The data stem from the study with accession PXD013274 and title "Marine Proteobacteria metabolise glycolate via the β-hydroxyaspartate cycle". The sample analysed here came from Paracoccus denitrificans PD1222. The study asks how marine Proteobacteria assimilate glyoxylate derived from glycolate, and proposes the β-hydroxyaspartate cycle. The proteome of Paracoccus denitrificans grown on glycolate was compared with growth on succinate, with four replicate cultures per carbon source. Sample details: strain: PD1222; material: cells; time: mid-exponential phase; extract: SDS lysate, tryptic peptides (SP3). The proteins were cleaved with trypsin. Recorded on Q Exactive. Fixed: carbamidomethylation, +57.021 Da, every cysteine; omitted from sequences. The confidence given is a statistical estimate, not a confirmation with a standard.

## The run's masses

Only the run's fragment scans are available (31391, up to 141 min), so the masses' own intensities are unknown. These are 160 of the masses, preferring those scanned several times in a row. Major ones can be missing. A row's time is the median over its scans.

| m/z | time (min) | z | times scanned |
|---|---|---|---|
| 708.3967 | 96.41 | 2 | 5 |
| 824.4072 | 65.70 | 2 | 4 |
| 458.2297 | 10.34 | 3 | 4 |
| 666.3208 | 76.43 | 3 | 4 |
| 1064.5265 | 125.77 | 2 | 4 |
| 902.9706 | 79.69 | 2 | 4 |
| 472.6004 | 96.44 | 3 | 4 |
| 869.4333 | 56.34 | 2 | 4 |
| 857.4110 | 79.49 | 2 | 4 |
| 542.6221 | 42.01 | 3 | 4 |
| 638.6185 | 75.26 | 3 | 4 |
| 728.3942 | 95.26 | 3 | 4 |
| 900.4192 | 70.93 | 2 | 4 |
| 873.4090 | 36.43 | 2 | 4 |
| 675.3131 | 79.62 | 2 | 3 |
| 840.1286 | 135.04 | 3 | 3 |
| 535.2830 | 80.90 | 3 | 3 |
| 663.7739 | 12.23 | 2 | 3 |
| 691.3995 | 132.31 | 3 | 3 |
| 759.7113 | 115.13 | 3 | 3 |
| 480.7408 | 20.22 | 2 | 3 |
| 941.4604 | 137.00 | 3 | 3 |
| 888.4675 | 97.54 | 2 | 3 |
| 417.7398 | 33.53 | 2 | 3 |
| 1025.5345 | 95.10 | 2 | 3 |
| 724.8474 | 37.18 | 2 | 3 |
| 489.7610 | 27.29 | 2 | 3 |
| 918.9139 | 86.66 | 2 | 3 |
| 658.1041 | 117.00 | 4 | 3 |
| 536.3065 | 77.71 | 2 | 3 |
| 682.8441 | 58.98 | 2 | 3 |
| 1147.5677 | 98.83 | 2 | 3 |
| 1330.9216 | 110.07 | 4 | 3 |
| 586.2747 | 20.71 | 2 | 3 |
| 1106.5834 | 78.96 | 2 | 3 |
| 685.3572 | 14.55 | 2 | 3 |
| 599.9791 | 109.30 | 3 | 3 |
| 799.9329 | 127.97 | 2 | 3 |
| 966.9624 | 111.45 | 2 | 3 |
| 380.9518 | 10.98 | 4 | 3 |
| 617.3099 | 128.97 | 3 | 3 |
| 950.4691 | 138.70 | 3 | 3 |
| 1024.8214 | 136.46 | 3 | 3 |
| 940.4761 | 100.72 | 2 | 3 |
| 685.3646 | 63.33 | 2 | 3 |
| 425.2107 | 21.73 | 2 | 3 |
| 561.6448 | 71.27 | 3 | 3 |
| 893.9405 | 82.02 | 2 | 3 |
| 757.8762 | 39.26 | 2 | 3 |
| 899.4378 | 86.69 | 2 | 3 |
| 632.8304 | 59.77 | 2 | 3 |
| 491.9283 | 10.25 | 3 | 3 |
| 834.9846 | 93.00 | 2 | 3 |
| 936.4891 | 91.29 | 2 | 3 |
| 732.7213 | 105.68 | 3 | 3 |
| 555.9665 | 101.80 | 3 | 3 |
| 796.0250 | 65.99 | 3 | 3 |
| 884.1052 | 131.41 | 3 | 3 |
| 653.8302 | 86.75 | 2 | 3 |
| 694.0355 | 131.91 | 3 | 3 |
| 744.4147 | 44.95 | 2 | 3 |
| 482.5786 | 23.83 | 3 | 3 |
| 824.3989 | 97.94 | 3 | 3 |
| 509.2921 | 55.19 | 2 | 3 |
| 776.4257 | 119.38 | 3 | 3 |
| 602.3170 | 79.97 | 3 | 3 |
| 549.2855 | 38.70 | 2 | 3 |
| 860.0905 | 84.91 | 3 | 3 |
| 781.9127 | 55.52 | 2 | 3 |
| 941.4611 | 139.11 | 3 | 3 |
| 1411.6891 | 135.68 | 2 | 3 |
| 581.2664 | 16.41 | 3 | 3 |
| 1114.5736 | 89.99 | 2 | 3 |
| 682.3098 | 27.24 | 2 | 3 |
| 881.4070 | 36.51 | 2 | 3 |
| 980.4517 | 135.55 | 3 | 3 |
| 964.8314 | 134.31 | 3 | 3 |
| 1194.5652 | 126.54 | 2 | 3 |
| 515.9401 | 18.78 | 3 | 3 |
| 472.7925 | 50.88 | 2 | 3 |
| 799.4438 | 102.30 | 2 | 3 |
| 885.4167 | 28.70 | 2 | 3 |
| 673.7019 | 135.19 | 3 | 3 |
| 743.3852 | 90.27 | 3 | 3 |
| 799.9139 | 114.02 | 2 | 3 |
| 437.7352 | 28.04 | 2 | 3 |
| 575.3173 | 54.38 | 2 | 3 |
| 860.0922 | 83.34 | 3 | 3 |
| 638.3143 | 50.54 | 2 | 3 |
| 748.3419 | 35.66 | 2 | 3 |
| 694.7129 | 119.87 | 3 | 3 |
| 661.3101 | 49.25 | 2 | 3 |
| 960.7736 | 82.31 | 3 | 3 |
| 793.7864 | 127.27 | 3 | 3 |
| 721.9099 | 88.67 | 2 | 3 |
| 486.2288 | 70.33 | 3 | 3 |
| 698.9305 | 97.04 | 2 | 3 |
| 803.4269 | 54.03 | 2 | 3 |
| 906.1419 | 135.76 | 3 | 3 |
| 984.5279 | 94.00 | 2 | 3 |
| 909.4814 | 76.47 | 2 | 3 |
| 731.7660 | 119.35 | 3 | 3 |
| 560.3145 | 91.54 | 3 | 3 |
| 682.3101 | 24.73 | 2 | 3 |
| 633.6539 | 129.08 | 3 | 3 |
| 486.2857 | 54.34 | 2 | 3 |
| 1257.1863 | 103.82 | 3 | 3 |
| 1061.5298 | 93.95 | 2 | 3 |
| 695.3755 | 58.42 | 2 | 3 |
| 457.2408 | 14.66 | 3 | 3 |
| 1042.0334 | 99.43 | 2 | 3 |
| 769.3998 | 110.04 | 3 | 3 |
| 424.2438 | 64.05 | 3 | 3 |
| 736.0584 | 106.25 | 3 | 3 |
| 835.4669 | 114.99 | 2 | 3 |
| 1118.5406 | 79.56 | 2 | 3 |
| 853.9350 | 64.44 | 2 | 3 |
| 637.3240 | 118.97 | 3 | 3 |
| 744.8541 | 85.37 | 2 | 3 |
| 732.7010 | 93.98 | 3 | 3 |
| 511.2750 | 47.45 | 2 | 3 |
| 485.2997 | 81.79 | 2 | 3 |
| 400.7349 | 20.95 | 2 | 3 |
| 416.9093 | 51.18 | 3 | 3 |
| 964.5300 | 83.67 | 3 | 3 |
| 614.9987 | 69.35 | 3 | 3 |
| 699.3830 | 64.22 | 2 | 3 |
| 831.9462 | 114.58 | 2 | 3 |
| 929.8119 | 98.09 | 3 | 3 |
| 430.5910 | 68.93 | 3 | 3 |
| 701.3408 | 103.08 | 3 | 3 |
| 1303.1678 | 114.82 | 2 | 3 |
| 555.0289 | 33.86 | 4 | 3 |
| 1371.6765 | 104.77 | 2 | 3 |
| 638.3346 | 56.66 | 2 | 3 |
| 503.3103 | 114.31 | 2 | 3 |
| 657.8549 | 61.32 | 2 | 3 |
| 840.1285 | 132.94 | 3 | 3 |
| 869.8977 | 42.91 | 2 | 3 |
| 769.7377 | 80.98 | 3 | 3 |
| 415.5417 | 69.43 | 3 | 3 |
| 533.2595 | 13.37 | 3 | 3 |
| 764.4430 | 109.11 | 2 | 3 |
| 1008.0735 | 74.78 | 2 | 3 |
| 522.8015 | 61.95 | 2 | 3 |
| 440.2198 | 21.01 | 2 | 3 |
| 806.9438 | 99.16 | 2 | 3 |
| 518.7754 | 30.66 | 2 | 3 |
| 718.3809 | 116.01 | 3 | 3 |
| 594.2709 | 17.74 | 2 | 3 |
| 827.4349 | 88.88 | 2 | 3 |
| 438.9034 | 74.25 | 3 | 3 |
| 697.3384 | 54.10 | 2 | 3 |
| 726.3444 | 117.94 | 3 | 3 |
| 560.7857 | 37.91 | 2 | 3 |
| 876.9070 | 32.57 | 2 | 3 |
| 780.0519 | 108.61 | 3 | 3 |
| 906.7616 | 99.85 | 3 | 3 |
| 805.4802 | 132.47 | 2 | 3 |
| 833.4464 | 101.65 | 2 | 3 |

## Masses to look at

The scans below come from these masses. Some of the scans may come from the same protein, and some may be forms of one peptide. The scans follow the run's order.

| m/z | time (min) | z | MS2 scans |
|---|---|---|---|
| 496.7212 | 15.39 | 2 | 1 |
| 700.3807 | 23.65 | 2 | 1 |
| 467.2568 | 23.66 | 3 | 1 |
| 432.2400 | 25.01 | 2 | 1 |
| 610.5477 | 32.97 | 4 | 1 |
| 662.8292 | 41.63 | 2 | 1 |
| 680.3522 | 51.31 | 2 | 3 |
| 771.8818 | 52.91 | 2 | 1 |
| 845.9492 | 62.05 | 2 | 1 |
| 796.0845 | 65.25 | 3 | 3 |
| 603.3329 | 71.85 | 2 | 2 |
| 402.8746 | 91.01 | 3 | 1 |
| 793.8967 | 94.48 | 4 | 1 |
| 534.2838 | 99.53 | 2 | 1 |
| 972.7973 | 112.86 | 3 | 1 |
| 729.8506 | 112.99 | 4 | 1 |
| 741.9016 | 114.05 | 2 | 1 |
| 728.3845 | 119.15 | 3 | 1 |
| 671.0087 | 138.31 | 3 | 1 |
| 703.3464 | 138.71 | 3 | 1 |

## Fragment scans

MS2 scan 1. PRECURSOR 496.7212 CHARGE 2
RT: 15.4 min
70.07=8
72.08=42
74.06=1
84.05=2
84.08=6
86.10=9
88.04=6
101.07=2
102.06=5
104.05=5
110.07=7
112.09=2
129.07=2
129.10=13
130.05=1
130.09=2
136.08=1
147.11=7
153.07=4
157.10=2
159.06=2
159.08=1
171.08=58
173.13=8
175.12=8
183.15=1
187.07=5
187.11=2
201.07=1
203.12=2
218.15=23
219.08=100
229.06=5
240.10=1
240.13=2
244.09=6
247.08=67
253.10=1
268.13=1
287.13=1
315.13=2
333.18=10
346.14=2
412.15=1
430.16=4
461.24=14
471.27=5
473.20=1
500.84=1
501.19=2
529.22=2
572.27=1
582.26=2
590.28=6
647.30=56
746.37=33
First choice: DMVGEGADAK (prob. 99%)
Protein: 2-isopropylmalate synthase (leuA, A1B9A2)
Assignments:
ion	m/z
y1	147.11
y2	218.15
y3	333.18
y5	461.24
y6	590.28
y7	647.30
y8	746.37
b2	247.08
b3	346.14
y1-H2O	129.10
y1-NH3	130.09
y6-H2O	572.27
b2-H2O	229.06
a1	88.04
a2	219.08
int GA-CO	101.07
int GA	129.07
int VG	157.10
int GE-CO	159.08
int GE	187.07
int GEG	244.09
int GEGA	315.13
imm. V	72.08
imm. E-H2O	84.05
imm. K-NH3	84.08
imm. E	102.06
imm. M	104.05

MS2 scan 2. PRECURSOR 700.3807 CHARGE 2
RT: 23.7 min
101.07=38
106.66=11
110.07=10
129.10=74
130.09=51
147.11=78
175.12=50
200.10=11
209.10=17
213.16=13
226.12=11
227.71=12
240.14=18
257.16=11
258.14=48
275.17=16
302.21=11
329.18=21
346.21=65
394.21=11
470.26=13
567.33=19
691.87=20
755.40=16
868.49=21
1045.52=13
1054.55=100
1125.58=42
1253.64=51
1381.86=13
First choice: VVRPDTSLADAQK (prob. 99%)
Protein: 20S proteasome, A and B subunits (Pden_0826, A1B094)
Assignments:
ion	m/z
y1	147.11
y2	275.17
y3	346.21
y10	1045.52
b5	567.33
b7	755.40
b8	868.49
b9^2	470.26
b10	1054.55
b11	1125.58
b12	1253.64
y1-H2O	129.10
y1-NH3	130.09
y2-H2O	257.16
y2-NH3	258.14
y3-NH3	329.18
precursor-NH3^2	691.87
int AQ	200.10
imm. Q	101.07

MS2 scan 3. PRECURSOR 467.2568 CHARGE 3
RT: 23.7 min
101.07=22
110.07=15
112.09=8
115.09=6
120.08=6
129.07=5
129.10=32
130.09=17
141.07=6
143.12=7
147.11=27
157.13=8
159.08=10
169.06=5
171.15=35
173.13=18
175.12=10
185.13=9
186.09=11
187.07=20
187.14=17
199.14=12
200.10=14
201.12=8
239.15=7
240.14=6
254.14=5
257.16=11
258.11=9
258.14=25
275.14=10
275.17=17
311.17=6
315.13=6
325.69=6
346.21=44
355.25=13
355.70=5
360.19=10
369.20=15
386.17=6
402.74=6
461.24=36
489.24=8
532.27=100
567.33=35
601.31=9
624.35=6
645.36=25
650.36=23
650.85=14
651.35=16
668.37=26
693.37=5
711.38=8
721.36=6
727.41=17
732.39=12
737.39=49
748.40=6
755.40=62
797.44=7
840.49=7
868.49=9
Same neutral mass as scan 2, in a different charge state and at about the same time. Recurring here: that scan's b5, b7, b8, y1, y2 and y3.
First choice: VVRPDTSLADAQK (prob. 99%)
Protein: 20S proteasome, A and B subunits (Pden_0826, A1B094)
Assignments:
ion	m/z
y1	147.11
y2	275.17
y3	346.21
y4	461.24
y5	532.27
y6	645.36
y7	732.39
y11^2	601.31
y12^2	650.85
b2	199.14
b3	355.25
b5	567.33
b6	668.37
b7	755.40
b8	868.49
y1-H2O	129.10
y1-NH3	130.09
y2-H2O	257.16
y2-NH3	258.14
b6-H2O	650.36
b6-H2O^2	325.69
b7-H2O	737.39
b7-H2O^2	369.20
a2	171.15
a7	727.41
int LA-CO	157.13
int AD-CO	159.08
int SL-CO	173.13
int LA	185.13
int AD	187.07
int AQ	200.10
int SL	201.12
int ADA	258.11
int DAQ	315.13
int ADAQ	386.17
imm. Q	101.07
imm. R-NH3	112.09
y12^2 iso1	651.35

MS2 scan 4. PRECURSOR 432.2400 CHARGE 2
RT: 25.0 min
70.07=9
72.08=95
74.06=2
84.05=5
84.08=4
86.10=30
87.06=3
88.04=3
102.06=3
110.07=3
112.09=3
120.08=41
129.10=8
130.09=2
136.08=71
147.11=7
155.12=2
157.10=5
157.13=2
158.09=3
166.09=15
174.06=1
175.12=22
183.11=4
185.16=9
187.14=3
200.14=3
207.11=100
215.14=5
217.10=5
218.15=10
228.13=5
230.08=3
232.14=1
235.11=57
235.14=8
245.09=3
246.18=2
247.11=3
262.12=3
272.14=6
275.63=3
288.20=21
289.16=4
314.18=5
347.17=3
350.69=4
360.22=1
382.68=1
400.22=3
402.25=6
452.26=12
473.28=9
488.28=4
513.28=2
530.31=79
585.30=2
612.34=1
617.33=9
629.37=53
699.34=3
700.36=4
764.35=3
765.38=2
First choice: AYVGALNR (prob. 99%)
Protein: 2-isopropylmalate synthase (leuA, A1B9A2)
Assignments:
ion	m/z
y1	175.12
y2	289.16
y3	402.25
y4	473.28
y5	530.31
y6	629.37
b2	235.11
y1-NH3	158.09
y2-NH3	272.14
y5-NH3	513.28
y6-NH3	612.34
b2-H2O	217.10
a2	207.11
int VG-CO	129.10
int VG	157.10
int LN-CO	200.14
int LN	228.13
imm. V	72.08
imm. L/I	86.10
imm. N	87.06
imm. R-NH3	112.09
imm. Y	136.08

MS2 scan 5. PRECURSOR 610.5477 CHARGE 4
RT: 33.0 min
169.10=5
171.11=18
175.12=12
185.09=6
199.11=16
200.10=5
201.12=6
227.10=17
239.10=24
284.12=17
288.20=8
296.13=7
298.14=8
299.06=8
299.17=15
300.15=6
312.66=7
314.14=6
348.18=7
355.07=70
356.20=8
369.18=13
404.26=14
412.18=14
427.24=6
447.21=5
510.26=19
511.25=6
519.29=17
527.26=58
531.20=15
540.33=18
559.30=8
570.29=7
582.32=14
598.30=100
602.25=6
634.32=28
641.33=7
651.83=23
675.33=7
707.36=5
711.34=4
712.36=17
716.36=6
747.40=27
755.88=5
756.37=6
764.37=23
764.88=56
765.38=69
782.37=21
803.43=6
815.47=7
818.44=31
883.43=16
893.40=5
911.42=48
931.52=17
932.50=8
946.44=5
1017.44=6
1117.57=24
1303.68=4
First choice: SRAPDAPSEPEGQGELALDDKTR (prob. 99%)
Protein: Lipoprotein signal peptidase (lspA, A1B5K7)
Assignments:
ion	m/z
y1	175.12
y3	404.26
y4	519.29
y5	634.32
y6	747.40
y7	818.44
y8	931.52
y10	1117.57
y10^2	559.30
y12^2	651.83
y13^2	716.36
y14^2	764.88
y14^3	510.26
b5	527.26
b6	598.30
b7^2	348.18
b8	782.37
b9	911.42
y13-H2O^2	707.36
y14-H2O^2	755.88
y14-NH3^2	756.37
b8-H2O	764.37
b9-H2O	893.40
b9-H2O^2	447.21
a9	883.43
int AP	169.10
int PS	185.09
int EP-CO	199.11
int EP	227.10
int APD	284.12
int PSE-H2O	296.13
int GEL	300.15
int PSE	314.14
int PEGQ	412.18
y14^2 iso1	765.38

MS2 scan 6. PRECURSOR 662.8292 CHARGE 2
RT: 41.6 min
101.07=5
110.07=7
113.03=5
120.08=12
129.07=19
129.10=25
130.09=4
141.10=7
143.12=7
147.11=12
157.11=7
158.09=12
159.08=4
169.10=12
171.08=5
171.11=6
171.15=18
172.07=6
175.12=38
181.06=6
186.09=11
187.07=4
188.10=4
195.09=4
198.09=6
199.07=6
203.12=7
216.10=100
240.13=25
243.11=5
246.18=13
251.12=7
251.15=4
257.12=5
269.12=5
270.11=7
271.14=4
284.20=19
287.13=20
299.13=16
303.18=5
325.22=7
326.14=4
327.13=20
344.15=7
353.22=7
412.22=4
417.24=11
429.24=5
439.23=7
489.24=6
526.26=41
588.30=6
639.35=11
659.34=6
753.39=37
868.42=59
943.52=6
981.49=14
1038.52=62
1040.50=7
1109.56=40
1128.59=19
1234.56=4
First choice: TNAGLDNISTYR (prob. 99%)
Protein: 20S proteasome, A and B subunits (Pden_0826, A1B094)
Assignments:
ion	m/z
y1	175.12
y3	439.23
y4	526.26
y5	639.35
y6	753.39
y7	868.42
y8	981.49
y9	1038.52
y10	1109.56
b2	216.10
b3	287.13
b4	344.15
y1-H2O	157.11
y1-NH3	158.09
b2-H2O	198.09
b2-NH3	199.07
b3-H2O	269.12
b3-NH3	270.11
b4-H2O	326.14
b4-NH3	327.13
a2	188.10
int AG-CO	101.07
int AG	129.07
int GL-CO	143.12
int GL	171.11
int NA	186.09
int NAG	243.11

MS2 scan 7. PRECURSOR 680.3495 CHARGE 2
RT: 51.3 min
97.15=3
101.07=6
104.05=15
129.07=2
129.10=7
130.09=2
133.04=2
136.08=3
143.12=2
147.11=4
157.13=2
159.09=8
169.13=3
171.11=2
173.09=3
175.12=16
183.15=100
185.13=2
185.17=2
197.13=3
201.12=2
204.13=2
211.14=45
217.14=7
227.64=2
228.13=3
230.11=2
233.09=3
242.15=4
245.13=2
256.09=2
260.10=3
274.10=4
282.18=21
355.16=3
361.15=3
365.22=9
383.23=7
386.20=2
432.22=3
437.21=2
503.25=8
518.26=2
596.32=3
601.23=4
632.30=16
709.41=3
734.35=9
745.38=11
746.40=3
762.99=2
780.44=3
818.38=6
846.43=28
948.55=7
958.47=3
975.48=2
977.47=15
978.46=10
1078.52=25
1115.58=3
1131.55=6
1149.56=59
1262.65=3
First choice: PIATMTLEAQER (prob. 90%)
Protein: RNA polymerase-binding transcription factor DksA (dksA, A1AZG5)
Assignments:
ion	m/z
y1	175.12
y3	432.22
y4	503.25
y5	632.30
y6	745.38
y7	846.43
y8	977.47
y9	1078.52
y10	1149.56
y11	1262.65
b2	211.14
b3	282.18
b4	383.23
y10-H2O	1131.55
b4-H2O	365.22
a2	183.15
int IA-CO	157.13
int AT	173.09
int IA	185.13
int TM	233.09
imm. Q	101.07
imm. M	104.05
Likely interfering peptide: AGMTPEQMDTCWNDQQK (3+), giving b2 129.07, y1 147.11, b3 260.10, b4 361.15, y4 518.26, y6 818.38

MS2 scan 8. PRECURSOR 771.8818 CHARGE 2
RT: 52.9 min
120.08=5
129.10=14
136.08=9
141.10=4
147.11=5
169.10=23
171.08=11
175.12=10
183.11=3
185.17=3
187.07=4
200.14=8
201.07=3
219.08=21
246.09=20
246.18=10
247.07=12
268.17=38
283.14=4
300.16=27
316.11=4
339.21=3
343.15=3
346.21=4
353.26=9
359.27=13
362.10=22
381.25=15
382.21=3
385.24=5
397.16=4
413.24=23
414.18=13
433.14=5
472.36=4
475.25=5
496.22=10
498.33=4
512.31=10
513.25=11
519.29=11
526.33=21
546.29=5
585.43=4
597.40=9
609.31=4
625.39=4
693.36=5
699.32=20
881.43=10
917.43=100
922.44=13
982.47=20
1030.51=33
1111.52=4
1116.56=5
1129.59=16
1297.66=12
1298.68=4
First choice: MNPAVLPGEDSGSIR (prob. 98%)
Protein: Amino acid adenylation domain (Pden_0838, A1B0A6)
Assignments:
ion	m/z
y1	175.12
y5	519.29
y9	917.43
y10	1030.51
y11	1129.59
y13	1297.66
b2	246.09
b3	343.15
b4	414.18
b5	513.25
b11	1111.52
b4-NH3	397.16
b5-NH3	496.22
b6-NH3	609.31
int PAV	268.17
int NPA	283.14
int PAVL	381.25
int NPAV	382.21
Likely interfering peptide: DMDAETGMFAEQAK (2+), giving y1 147.11, b2 247.07, y3 346.21, b3 362.10, b4 433.14, y4 475.25, y5 546.29, y6 693.36, y8 881.43, y9 982.47

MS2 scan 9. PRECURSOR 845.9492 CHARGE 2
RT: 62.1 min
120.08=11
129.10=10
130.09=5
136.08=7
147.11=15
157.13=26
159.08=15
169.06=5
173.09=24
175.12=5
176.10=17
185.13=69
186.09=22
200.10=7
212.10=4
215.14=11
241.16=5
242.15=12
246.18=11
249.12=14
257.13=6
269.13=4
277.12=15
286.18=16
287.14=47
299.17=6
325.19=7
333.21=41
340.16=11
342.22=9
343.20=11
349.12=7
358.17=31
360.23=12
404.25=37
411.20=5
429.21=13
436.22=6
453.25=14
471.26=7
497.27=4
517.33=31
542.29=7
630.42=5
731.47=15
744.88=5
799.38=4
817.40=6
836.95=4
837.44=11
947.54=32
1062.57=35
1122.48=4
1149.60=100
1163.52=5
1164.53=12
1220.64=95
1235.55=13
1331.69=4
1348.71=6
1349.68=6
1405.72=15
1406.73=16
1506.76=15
First choice: IATGQASDTDTILASVK (prob. 99%)
Protein: 2-isopropylmalate synthase (leuA, A1B9A2)
Assignments:
ion	m/z
y1	147.11
y2	246.18
y3	333.21
y4	404.25
y5	517.33
y6	630.42
y7	731.47
y9	947.54
y10	1062.57
y11	1149.60
y12	1220.64
y13	1348.71
y14	1405.72
y15	1506.76
b2	185.13
b3	286.18
b4	343.20
b5	471.26
b6	542.29
y1-H2O	129.10
y1-NH3	130.09
y15-H2O^2	744.88
b4-H2O	325.19
b5-H2O	453.25
a2	157.13
precursor-H2O^2	836.95
int TG	159.08
int AT	173.09
int GQ	186.09
int QA	200.10
int TI	215.14
int GQA	257.13
int TGQ-H2O	269.13
int TGQ	287.14
int ATGQ	358.17
y14 iso1	1406.73

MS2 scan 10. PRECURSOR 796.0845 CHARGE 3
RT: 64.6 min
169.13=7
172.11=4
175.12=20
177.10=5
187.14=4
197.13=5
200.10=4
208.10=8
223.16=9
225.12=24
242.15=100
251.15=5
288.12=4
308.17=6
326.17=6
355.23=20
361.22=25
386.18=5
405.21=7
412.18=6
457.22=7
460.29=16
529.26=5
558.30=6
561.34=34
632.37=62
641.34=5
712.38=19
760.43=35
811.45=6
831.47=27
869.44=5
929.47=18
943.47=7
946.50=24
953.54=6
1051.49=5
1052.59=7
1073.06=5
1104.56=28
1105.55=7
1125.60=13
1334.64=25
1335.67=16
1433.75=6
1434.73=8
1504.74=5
First choice: LQLYQVHAVTEGTDAQATVSVR (prob. 99%)
Protein: 2-isopropylmalate synthase (leuA, A1B9A2)
Assignments:
ion	m/z
y1	175.12
y3	361.22
y4	460.29
y5	561.34
y6	632.37
y7	760.43
y8	831.47
y9	946.50
y11	1104.56
y13	1334.64
y14	1433.75
y15	1504.74
y20^2	1073.06
b2	242.15
b3	355.23
b8	953.54
b9	1052.59
y3-H2O^2	172.11
y6-NH3^2	308.17
y9-NH3	929.47
b2-NH3	225.12
b16-NH3^2	869.44
int AQ	200.10
int TEG	288.12
int QLY	405.21

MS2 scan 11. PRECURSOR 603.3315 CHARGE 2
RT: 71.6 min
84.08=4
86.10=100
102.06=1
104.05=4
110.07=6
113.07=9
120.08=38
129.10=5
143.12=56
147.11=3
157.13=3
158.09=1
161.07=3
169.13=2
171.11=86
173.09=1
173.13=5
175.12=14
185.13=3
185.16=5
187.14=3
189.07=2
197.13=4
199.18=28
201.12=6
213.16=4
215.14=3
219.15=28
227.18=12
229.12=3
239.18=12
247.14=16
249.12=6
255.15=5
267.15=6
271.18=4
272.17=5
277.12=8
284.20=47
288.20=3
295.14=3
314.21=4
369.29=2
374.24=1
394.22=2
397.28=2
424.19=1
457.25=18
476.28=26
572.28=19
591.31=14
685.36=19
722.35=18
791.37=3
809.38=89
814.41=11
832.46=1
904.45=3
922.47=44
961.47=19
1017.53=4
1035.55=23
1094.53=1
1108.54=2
First choice: AVLLSMDSTLR (prob. 99%)
Protein: 20S proteasome, A and B subunits (Pden_0826, A1B094)
Assignments:
ion	m/z
y1	175.12
y2	288.20
y4	476.28
y5	591.31
y6	722.35
y7	809.38
y8	922.47
y9	1035.55
b2	171.11
b3	284.20
b4	397.28
y1-NH3	158.09
y2-NH3	271.18
y7-H2O	791.37
y8-H2O	904.45
y9-H2O	1017.53
a2	143.12
a4	369.29
int LS-CO	173.13
int VL-CO	185.16
int TL-CO	187.14
int TL-H2O	197.13
int LL-CO	199.18
int LS	201.12
int VL	213.16
int TL	215.14
int LL	227.18
int LLS	314.21
imm. L/I	86.10
imm. M	104.05

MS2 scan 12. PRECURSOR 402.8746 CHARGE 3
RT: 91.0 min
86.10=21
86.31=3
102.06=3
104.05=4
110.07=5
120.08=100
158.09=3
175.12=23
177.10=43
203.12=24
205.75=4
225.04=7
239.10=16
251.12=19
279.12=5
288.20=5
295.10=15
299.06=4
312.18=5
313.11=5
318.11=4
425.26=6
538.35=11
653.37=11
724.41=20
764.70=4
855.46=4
First choice: GFFMADLLHR (prob. 99%)
Protein: Amino acid adenylation domain (Pden_0838, A1B0A6)
Assignments:
ion	m/z
y1	175.12
y2	312.18
y3	425.26
y4	538.35
y5	653.37
y6	724.41
y7	855.46
y1-NH3	158.09
a2	177.10
int FM-CO	251.12
int FM	279.12
int MAD	318.11
imm. L/I	86.10
imm. M	104.05
imm. H	110.07
imm. F	120.08

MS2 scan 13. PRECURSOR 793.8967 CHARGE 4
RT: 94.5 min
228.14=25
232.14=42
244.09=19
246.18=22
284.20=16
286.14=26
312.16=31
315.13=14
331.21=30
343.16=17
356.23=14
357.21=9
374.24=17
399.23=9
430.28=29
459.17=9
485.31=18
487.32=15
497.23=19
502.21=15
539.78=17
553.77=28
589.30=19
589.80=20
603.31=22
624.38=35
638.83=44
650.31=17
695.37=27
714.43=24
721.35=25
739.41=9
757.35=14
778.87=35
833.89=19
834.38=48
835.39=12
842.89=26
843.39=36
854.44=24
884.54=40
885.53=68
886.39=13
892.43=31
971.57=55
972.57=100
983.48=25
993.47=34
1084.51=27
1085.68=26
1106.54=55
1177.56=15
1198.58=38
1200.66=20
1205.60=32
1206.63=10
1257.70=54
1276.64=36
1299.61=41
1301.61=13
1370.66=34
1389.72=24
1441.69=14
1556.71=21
First choice: KKEVYDDDLVALVQDAATNTEDDHLQVK (prob. 99%)
Protein: 2-isopropylmalate synthase (leuA, A1B9A2)
Assignments:
ion	m/z
y2	246.18
y3	374.24
y4	487.32
y5	624.38
y6	739.41
y7	854.44
y8	983.48
y9	1084.51
y10	1198.58
y11	1299.61
y11^2	650.31
y12	1370.66
y13	1441.69
y13^2	721.35
y14	1556.71
y14^2	778.87
y15^2	842.89
y16^2	892.43
b4	485.31
b8	993.47
b8^2	497.23
b9	1106.54
b9^2	553.77
b10	1205.60
b10^2	603.31
b11	1276.64
b11^2	638.83
b12	1389.72
b12^2	695.37
y3-H2O	356.23
y3-NH3	357.21
y15-H2O^2	833.89
y15-NH3^2	834.38
int VQ	228.14
int QD	244.09
int LVA	284.20
int QDA	315.13
int VQD	343.16
int DLVA	399.23
int DDDL	459.17
y15^2 iso1	843.39
Likely interfering peptide: DTLGDLSGLNAVVVGR (2+), giving y2 232.14, y3 331.21, y4 430.28, b5 502.21, y10 971.57

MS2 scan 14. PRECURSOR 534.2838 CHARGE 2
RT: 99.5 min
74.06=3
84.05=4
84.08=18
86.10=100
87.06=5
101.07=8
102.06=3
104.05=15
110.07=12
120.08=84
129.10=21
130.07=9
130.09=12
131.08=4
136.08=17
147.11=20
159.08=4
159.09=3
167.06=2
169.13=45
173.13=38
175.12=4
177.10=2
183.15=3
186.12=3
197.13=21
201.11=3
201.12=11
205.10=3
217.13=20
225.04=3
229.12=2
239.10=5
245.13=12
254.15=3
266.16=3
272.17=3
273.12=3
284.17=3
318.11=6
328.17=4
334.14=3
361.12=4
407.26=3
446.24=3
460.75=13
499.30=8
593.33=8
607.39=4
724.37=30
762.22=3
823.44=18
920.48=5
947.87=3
First choice: FPVMADFLK (prob. 99%)
Protein: Amino acid adenylation domain (Pden_0838, A1B0A6)
Assignments:
ion	m/z
y1	147.11
y3	407.26
y5	593.33
y6	724.37
y7	823.44
y8	920.48
y8^2	460.75
b2	245.13
y1-H2O	129.10
y1-NH3	130.09
a2	217.13
int PV-CO	169.13
int PV	197.13
int MAD	318.11
int PVM	328.17
int ADF	334.14
imm. K-NH3	84.08
imm. L/I	86.10
imm. M	104.05
imm. F	120.08

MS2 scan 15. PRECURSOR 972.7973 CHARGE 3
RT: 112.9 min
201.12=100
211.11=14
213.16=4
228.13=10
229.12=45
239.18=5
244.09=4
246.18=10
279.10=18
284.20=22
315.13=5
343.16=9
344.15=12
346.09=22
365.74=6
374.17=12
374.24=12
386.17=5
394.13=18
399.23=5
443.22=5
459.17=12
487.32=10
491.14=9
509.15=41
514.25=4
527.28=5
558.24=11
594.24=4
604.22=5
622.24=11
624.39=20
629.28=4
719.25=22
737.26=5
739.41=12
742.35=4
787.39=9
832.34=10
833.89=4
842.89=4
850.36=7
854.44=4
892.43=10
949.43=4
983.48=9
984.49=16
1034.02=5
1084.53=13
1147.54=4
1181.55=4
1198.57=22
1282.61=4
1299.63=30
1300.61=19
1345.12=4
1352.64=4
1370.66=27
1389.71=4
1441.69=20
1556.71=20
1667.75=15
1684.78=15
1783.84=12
Relative to scan 13, this peptide measures about 256.19 Da lighter. The peaks in common include that scan's y9, y10, y11, y12, y13, y14, y15^2 and y16^2. Moved by the same mass: scan 13's b4 to 229.12 (b2 here), b8 to 737.26 (b6 here).
First choice: EVYDDDLVALVQDAATNTEDDHLQVK (prob. 99%)
Protein: 2-isopropylmalate synthase (leuA, A1B9A2)
Assignments:
ion	m/z
y2	246.18
y3	374.24
y4	487.32
y5	624.39
y6	739.41
y7	854.44
y8	983.48
y9	1084.53
y10	1198.57
y11	1299.63
y12	1370.66
y13	1441.69
y14	1556.71
y15	1684.78
y15^2	842.89
y16	1783.84
y16^2	892.43
y18^2	984.49
y19^2	1034.02
b2	229.12
b5	622.24
b6	737.26
y10-NH3	1181.55
y12-H2O	1352.64
y15-NH3	1667.75
y15-H2O^2	833.89
b2-H2O	211.11
b3-H2O	374.17
b5-H2O	604.22
b6-H2O	719.25
b7-H2O	832.34
a2	201.12
a5	594.24
int LV	213.16
int VQ	228.13
int QD	244.09
int YD	279.10
int LVA	284.20
int QDA	315.13
int VQD	343.16
int DDL	344.15
int DDD	346.09
int QDAA	386.17
int YDD	394.13
int DLVA	399.23
int DDLV	443.22
int DDDL	459.17
int YDDD	509.15

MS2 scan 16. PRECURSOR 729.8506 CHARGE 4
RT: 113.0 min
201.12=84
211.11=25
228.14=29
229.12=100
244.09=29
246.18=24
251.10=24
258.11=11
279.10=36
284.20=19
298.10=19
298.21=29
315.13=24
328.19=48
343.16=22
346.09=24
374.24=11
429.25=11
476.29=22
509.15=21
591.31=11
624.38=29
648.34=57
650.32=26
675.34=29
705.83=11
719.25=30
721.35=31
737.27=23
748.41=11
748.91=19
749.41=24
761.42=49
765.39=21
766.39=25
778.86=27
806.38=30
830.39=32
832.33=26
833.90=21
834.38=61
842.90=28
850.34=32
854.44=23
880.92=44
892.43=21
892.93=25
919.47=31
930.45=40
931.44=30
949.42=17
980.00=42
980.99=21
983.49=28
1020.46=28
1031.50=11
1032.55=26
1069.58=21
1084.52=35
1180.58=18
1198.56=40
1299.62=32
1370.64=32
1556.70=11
Same neutral mass as scan 15, at another charge and at about the same time. The peaks in common include that scan's y8, y9, y10, y11, y12, y14, y15^2 and y16^2.
First choice: EVYDDDLVALVQDAATNTEDDHLQVK (prob. 99%)
Protein: 2-isopropylmalate synthase (leuA, A1B9A2)
Assignments:
ion	m/z
y2	246.18
y3	374.24
y5	624.38
y7	854.44
y8	983.49
y9	1084.52
y10	1198.56
y11	1299.62
y11^2	650.32
y12	1370.64
y13^2	721.35
y14	1556.70
y14^2	778.86
y15^2	842.90
y16^2	892.43
b2	229.12
b6	737.27
b7	850.34
b8	949.42
b9	1020.46
y10-H2O	1180.58
y15-H2O^2	833.90
y15-NH3^2	834.38
b2-H2O	211.11
b6-H2O	719.25
b7-H2O	832.33
a2	201.12
int VQ	228.14
int QD	244.09
int YD-CO	251.10
int DAA	258.11
int YD	279.10
int LVA	284.20
int QDA	315.13
int DLV	328.19
int VQD	343.16
int DDD	346.09
int YDDD	509.15
y16^2 iso1	892.93

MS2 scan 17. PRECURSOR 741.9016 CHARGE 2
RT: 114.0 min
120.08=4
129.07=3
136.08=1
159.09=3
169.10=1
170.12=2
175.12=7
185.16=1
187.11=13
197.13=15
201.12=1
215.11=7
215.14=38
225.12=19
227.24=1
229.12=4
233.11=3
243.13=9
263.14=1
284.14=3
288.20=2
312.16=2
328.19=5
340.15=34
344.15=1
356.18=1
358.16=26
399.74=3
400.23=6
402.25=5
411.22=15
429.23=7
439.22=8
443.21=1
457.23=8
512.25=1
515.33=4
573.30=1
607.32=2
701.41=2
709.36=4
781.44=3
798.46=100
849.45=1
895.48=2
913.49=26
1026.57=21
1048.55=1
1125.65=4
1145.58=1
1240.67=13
First choice: EIDVIDPWLNLR (prob. 99%)
Protein: Lipoprotein signal peptidase (lspA, A1B5K7)
Assignments:
ion	m/z
y1	175.12
y2	288.20
y3	402.25
y4	515.33
y5	701.41
y6	798.46
y6^2	399.74
y7	913.49
y8	1026.57
y9	1125.65
y10	1240.67
b2	243.13
b3	358.16
b4	457.23
y6-NH3	781.44
y7-H2O	895.48
b2-H2O	225.12
b3-H2O	340.15
b4-H2O	439.22
a2	215.14
a4	429.23
int ID-CO	201.12
int ID	229.12
int PW	284.14
int IDV	328.19
int DVID	443.21
int IDPW	512.25
imm. W	159.09

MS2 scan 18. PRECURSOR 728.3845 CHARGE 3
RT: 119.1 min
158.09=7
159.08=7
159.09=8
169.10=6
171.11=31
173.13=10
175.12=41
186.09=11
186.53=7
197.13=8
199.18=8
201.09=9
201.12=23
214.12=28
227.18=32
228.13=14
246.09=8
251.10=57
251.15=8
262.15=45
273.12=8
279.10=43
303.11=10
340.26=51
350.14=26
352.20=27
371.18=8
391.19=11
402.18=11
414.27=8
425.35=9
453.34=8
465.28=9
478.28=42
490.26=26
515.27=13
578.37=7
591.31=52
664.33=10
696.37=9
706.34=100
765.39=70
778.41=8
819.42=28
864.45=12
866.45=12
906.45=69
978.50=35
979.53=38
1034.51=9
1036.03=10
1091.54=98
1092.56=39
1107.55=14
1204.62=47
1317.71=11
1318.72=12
First choice: LGMNVLTHLLGQSIDTVESR (prob. 99%)
Protein: Amino acid adenylation domain (Pden_0838, A1B0A6)
Assignments:
ion	m/z
y1	175.12
y2	262.15
y3	391.19
y4	490.26
y5	591.31
y6	706.34
y7	819.42
y8	906.45
y9	1034.51
y10	1091.54
y11	1204.62
y12	1317.71
y14^2	778.41
b2	171.11
b5	515.27
b8	866.45
y1-NH3	158.09
int SI-CO	173.13
int GQ	186.09
int LL-CO	199.18
int SI	201.12
int NV	214.12
int LL	227.18
int MN	246.09
int HL	251.15
int GQS	273.12
int GMN	303.11
int LTH	352.20
int GMNV	402.18
int LTHL	465.28
y12 iso1	1318.72

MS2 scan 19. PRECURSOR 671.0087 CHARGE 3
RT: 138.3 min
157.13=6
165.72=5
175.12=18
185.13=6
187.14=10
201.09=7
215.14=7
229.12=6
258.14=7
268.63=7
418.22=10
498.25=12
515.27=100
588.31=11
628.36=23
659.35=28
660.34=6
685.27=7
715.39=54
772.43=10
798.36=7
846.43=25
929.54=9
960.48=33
First choice: LTYGAVADFLNMSLPGWR (prob. 90%)
Protein: Lipoprotein signal peptidase (lspA, A1B5K7)
Assignments:
ion	m/z
y1	175.12
y3	418.22
y4	515.27
y4^2	258.14
y5	628.36
y6	715.39
y7	846.43
y8	960.48
b2	215.14
y4-NH3	498.25
a2	187.14

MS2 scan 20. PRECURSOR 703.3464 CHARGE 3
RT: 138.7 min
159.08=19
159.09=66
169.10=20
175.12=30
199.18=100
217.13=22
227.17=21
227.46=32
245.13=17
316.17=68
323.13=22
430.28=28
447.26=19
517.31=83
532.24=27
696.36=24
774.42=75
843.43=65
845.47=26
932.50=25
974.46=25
First choice: ILEGDPAFMAMSAAWSAALR (prob. 99%)
Protein: 20S proteasome, A and B subunits (Pden_0826, A1B094)
Assignments:
ion	m/z
y1	175.12
y4	430.28
y5	517.31
y7	774.42
y8	845.47
y9	932.50
b2	227.17
b7	696.36
b8	843.43
b9	974.46
a2	199.18
int SA	159.08
int PA	169.10
int PAF	316.17
imm. W	159.09

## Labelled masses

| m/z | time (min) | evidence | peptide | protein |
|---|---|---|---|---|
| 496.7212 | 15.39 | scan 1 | DMVGEGADAK | leuA |
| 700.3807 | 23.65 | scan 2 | VVRPDTSLADAQK | 20S proteasome, A and B subunits (A1B094) |
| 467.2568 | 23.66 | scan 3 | VVRPDTSLADAQK | 20S proteasome, A and B subunits (A1B094) |
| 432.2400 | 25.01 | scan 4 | AYVGALNR | leuA |
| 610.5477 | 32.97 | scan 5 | SRAPDAPSEPEGQGELALDDKTR | lspA |
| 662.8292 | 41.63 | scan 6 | TNAGLDNISTYR | 20S proteasome, A and B subunits (A1B094) |
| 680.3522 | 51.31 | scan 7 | PIATMTLEAQER | dksA |
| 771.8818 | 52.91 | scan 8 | MNPAVLPGEDSGSIR | Amino acid adenylation domain (A1B0A6) |
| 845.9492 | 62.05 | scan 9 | IATGQASDTDTILASVK | leuA |
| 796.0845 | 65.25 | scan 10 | LQLYQVHAVTEGTDAQATVSVR | leuA |
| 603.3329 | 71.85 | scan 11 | AVLLSMDSTLR | 20S proteasome, A and B subunits (A1B094) |
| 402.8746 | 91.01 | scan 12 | GFFMADLLHR | Amino acid adenylation domain (A1B0A6) |
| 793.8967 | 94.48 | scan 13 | KKEVYDDDLVALVQDAATNTEDDHLQVK | leuA |
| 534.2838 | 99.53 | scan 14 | FPVMADFLK | Amino acid adenylation domain (A1B0A6) |
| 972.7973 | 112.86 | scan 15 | EVYDDDLVALVQDAATNTEDDHLQVK | leuA |
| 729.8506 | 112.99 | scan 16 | EVYDDDLVALVQDAATNTEDDHLQVK | leuA |
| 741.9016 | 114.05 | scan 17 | EIDVIDPWLNLR | lspA |
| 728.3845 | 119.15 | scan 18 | LGMNVLTHLLGQSIDTVESR | Amino acid adenylation domain (A1B0A6) |
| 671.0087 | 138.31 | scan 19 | LTYGAVADFLNMSLPGWR | lspA |
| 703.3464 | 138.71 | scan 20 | ILEGDPAFMAMSAAWSAALR | 20S proteasome, A and B subunits (A1B094) |

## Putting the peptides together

- Scans 1, 4, 9, 10, 13, 15 and 16: 6 peptides of 2-isopropylmalate synthase (leuA, A1B9A2). These scans cover residues 368-395, 446-467, 474-498 and 504-513 of its 520 residues.
- Scans 2, 3, 6, 11 and 20: 4 peptides of 20S proteasome, A and B subunits (Pden_0826, A1B094). These scans cover residues 32-43, 175-198 and 225-244 of its 252 residues.
- Scans 5, 17 and 19: 3 peptides of Lipoprotein signal peptidase (lspA, A1B5K7). These scans cover residues 60-71, 137-154 and 198-220 of its 227 residues.
- Scans 8, 12, 14 and 18: 4 peptides of Amino acid adenylation domain (Pden_0838, A1B0A6). These scans cover residues 317-331, 410-419, 936-955 and 1480-1488 of its 1541 residues.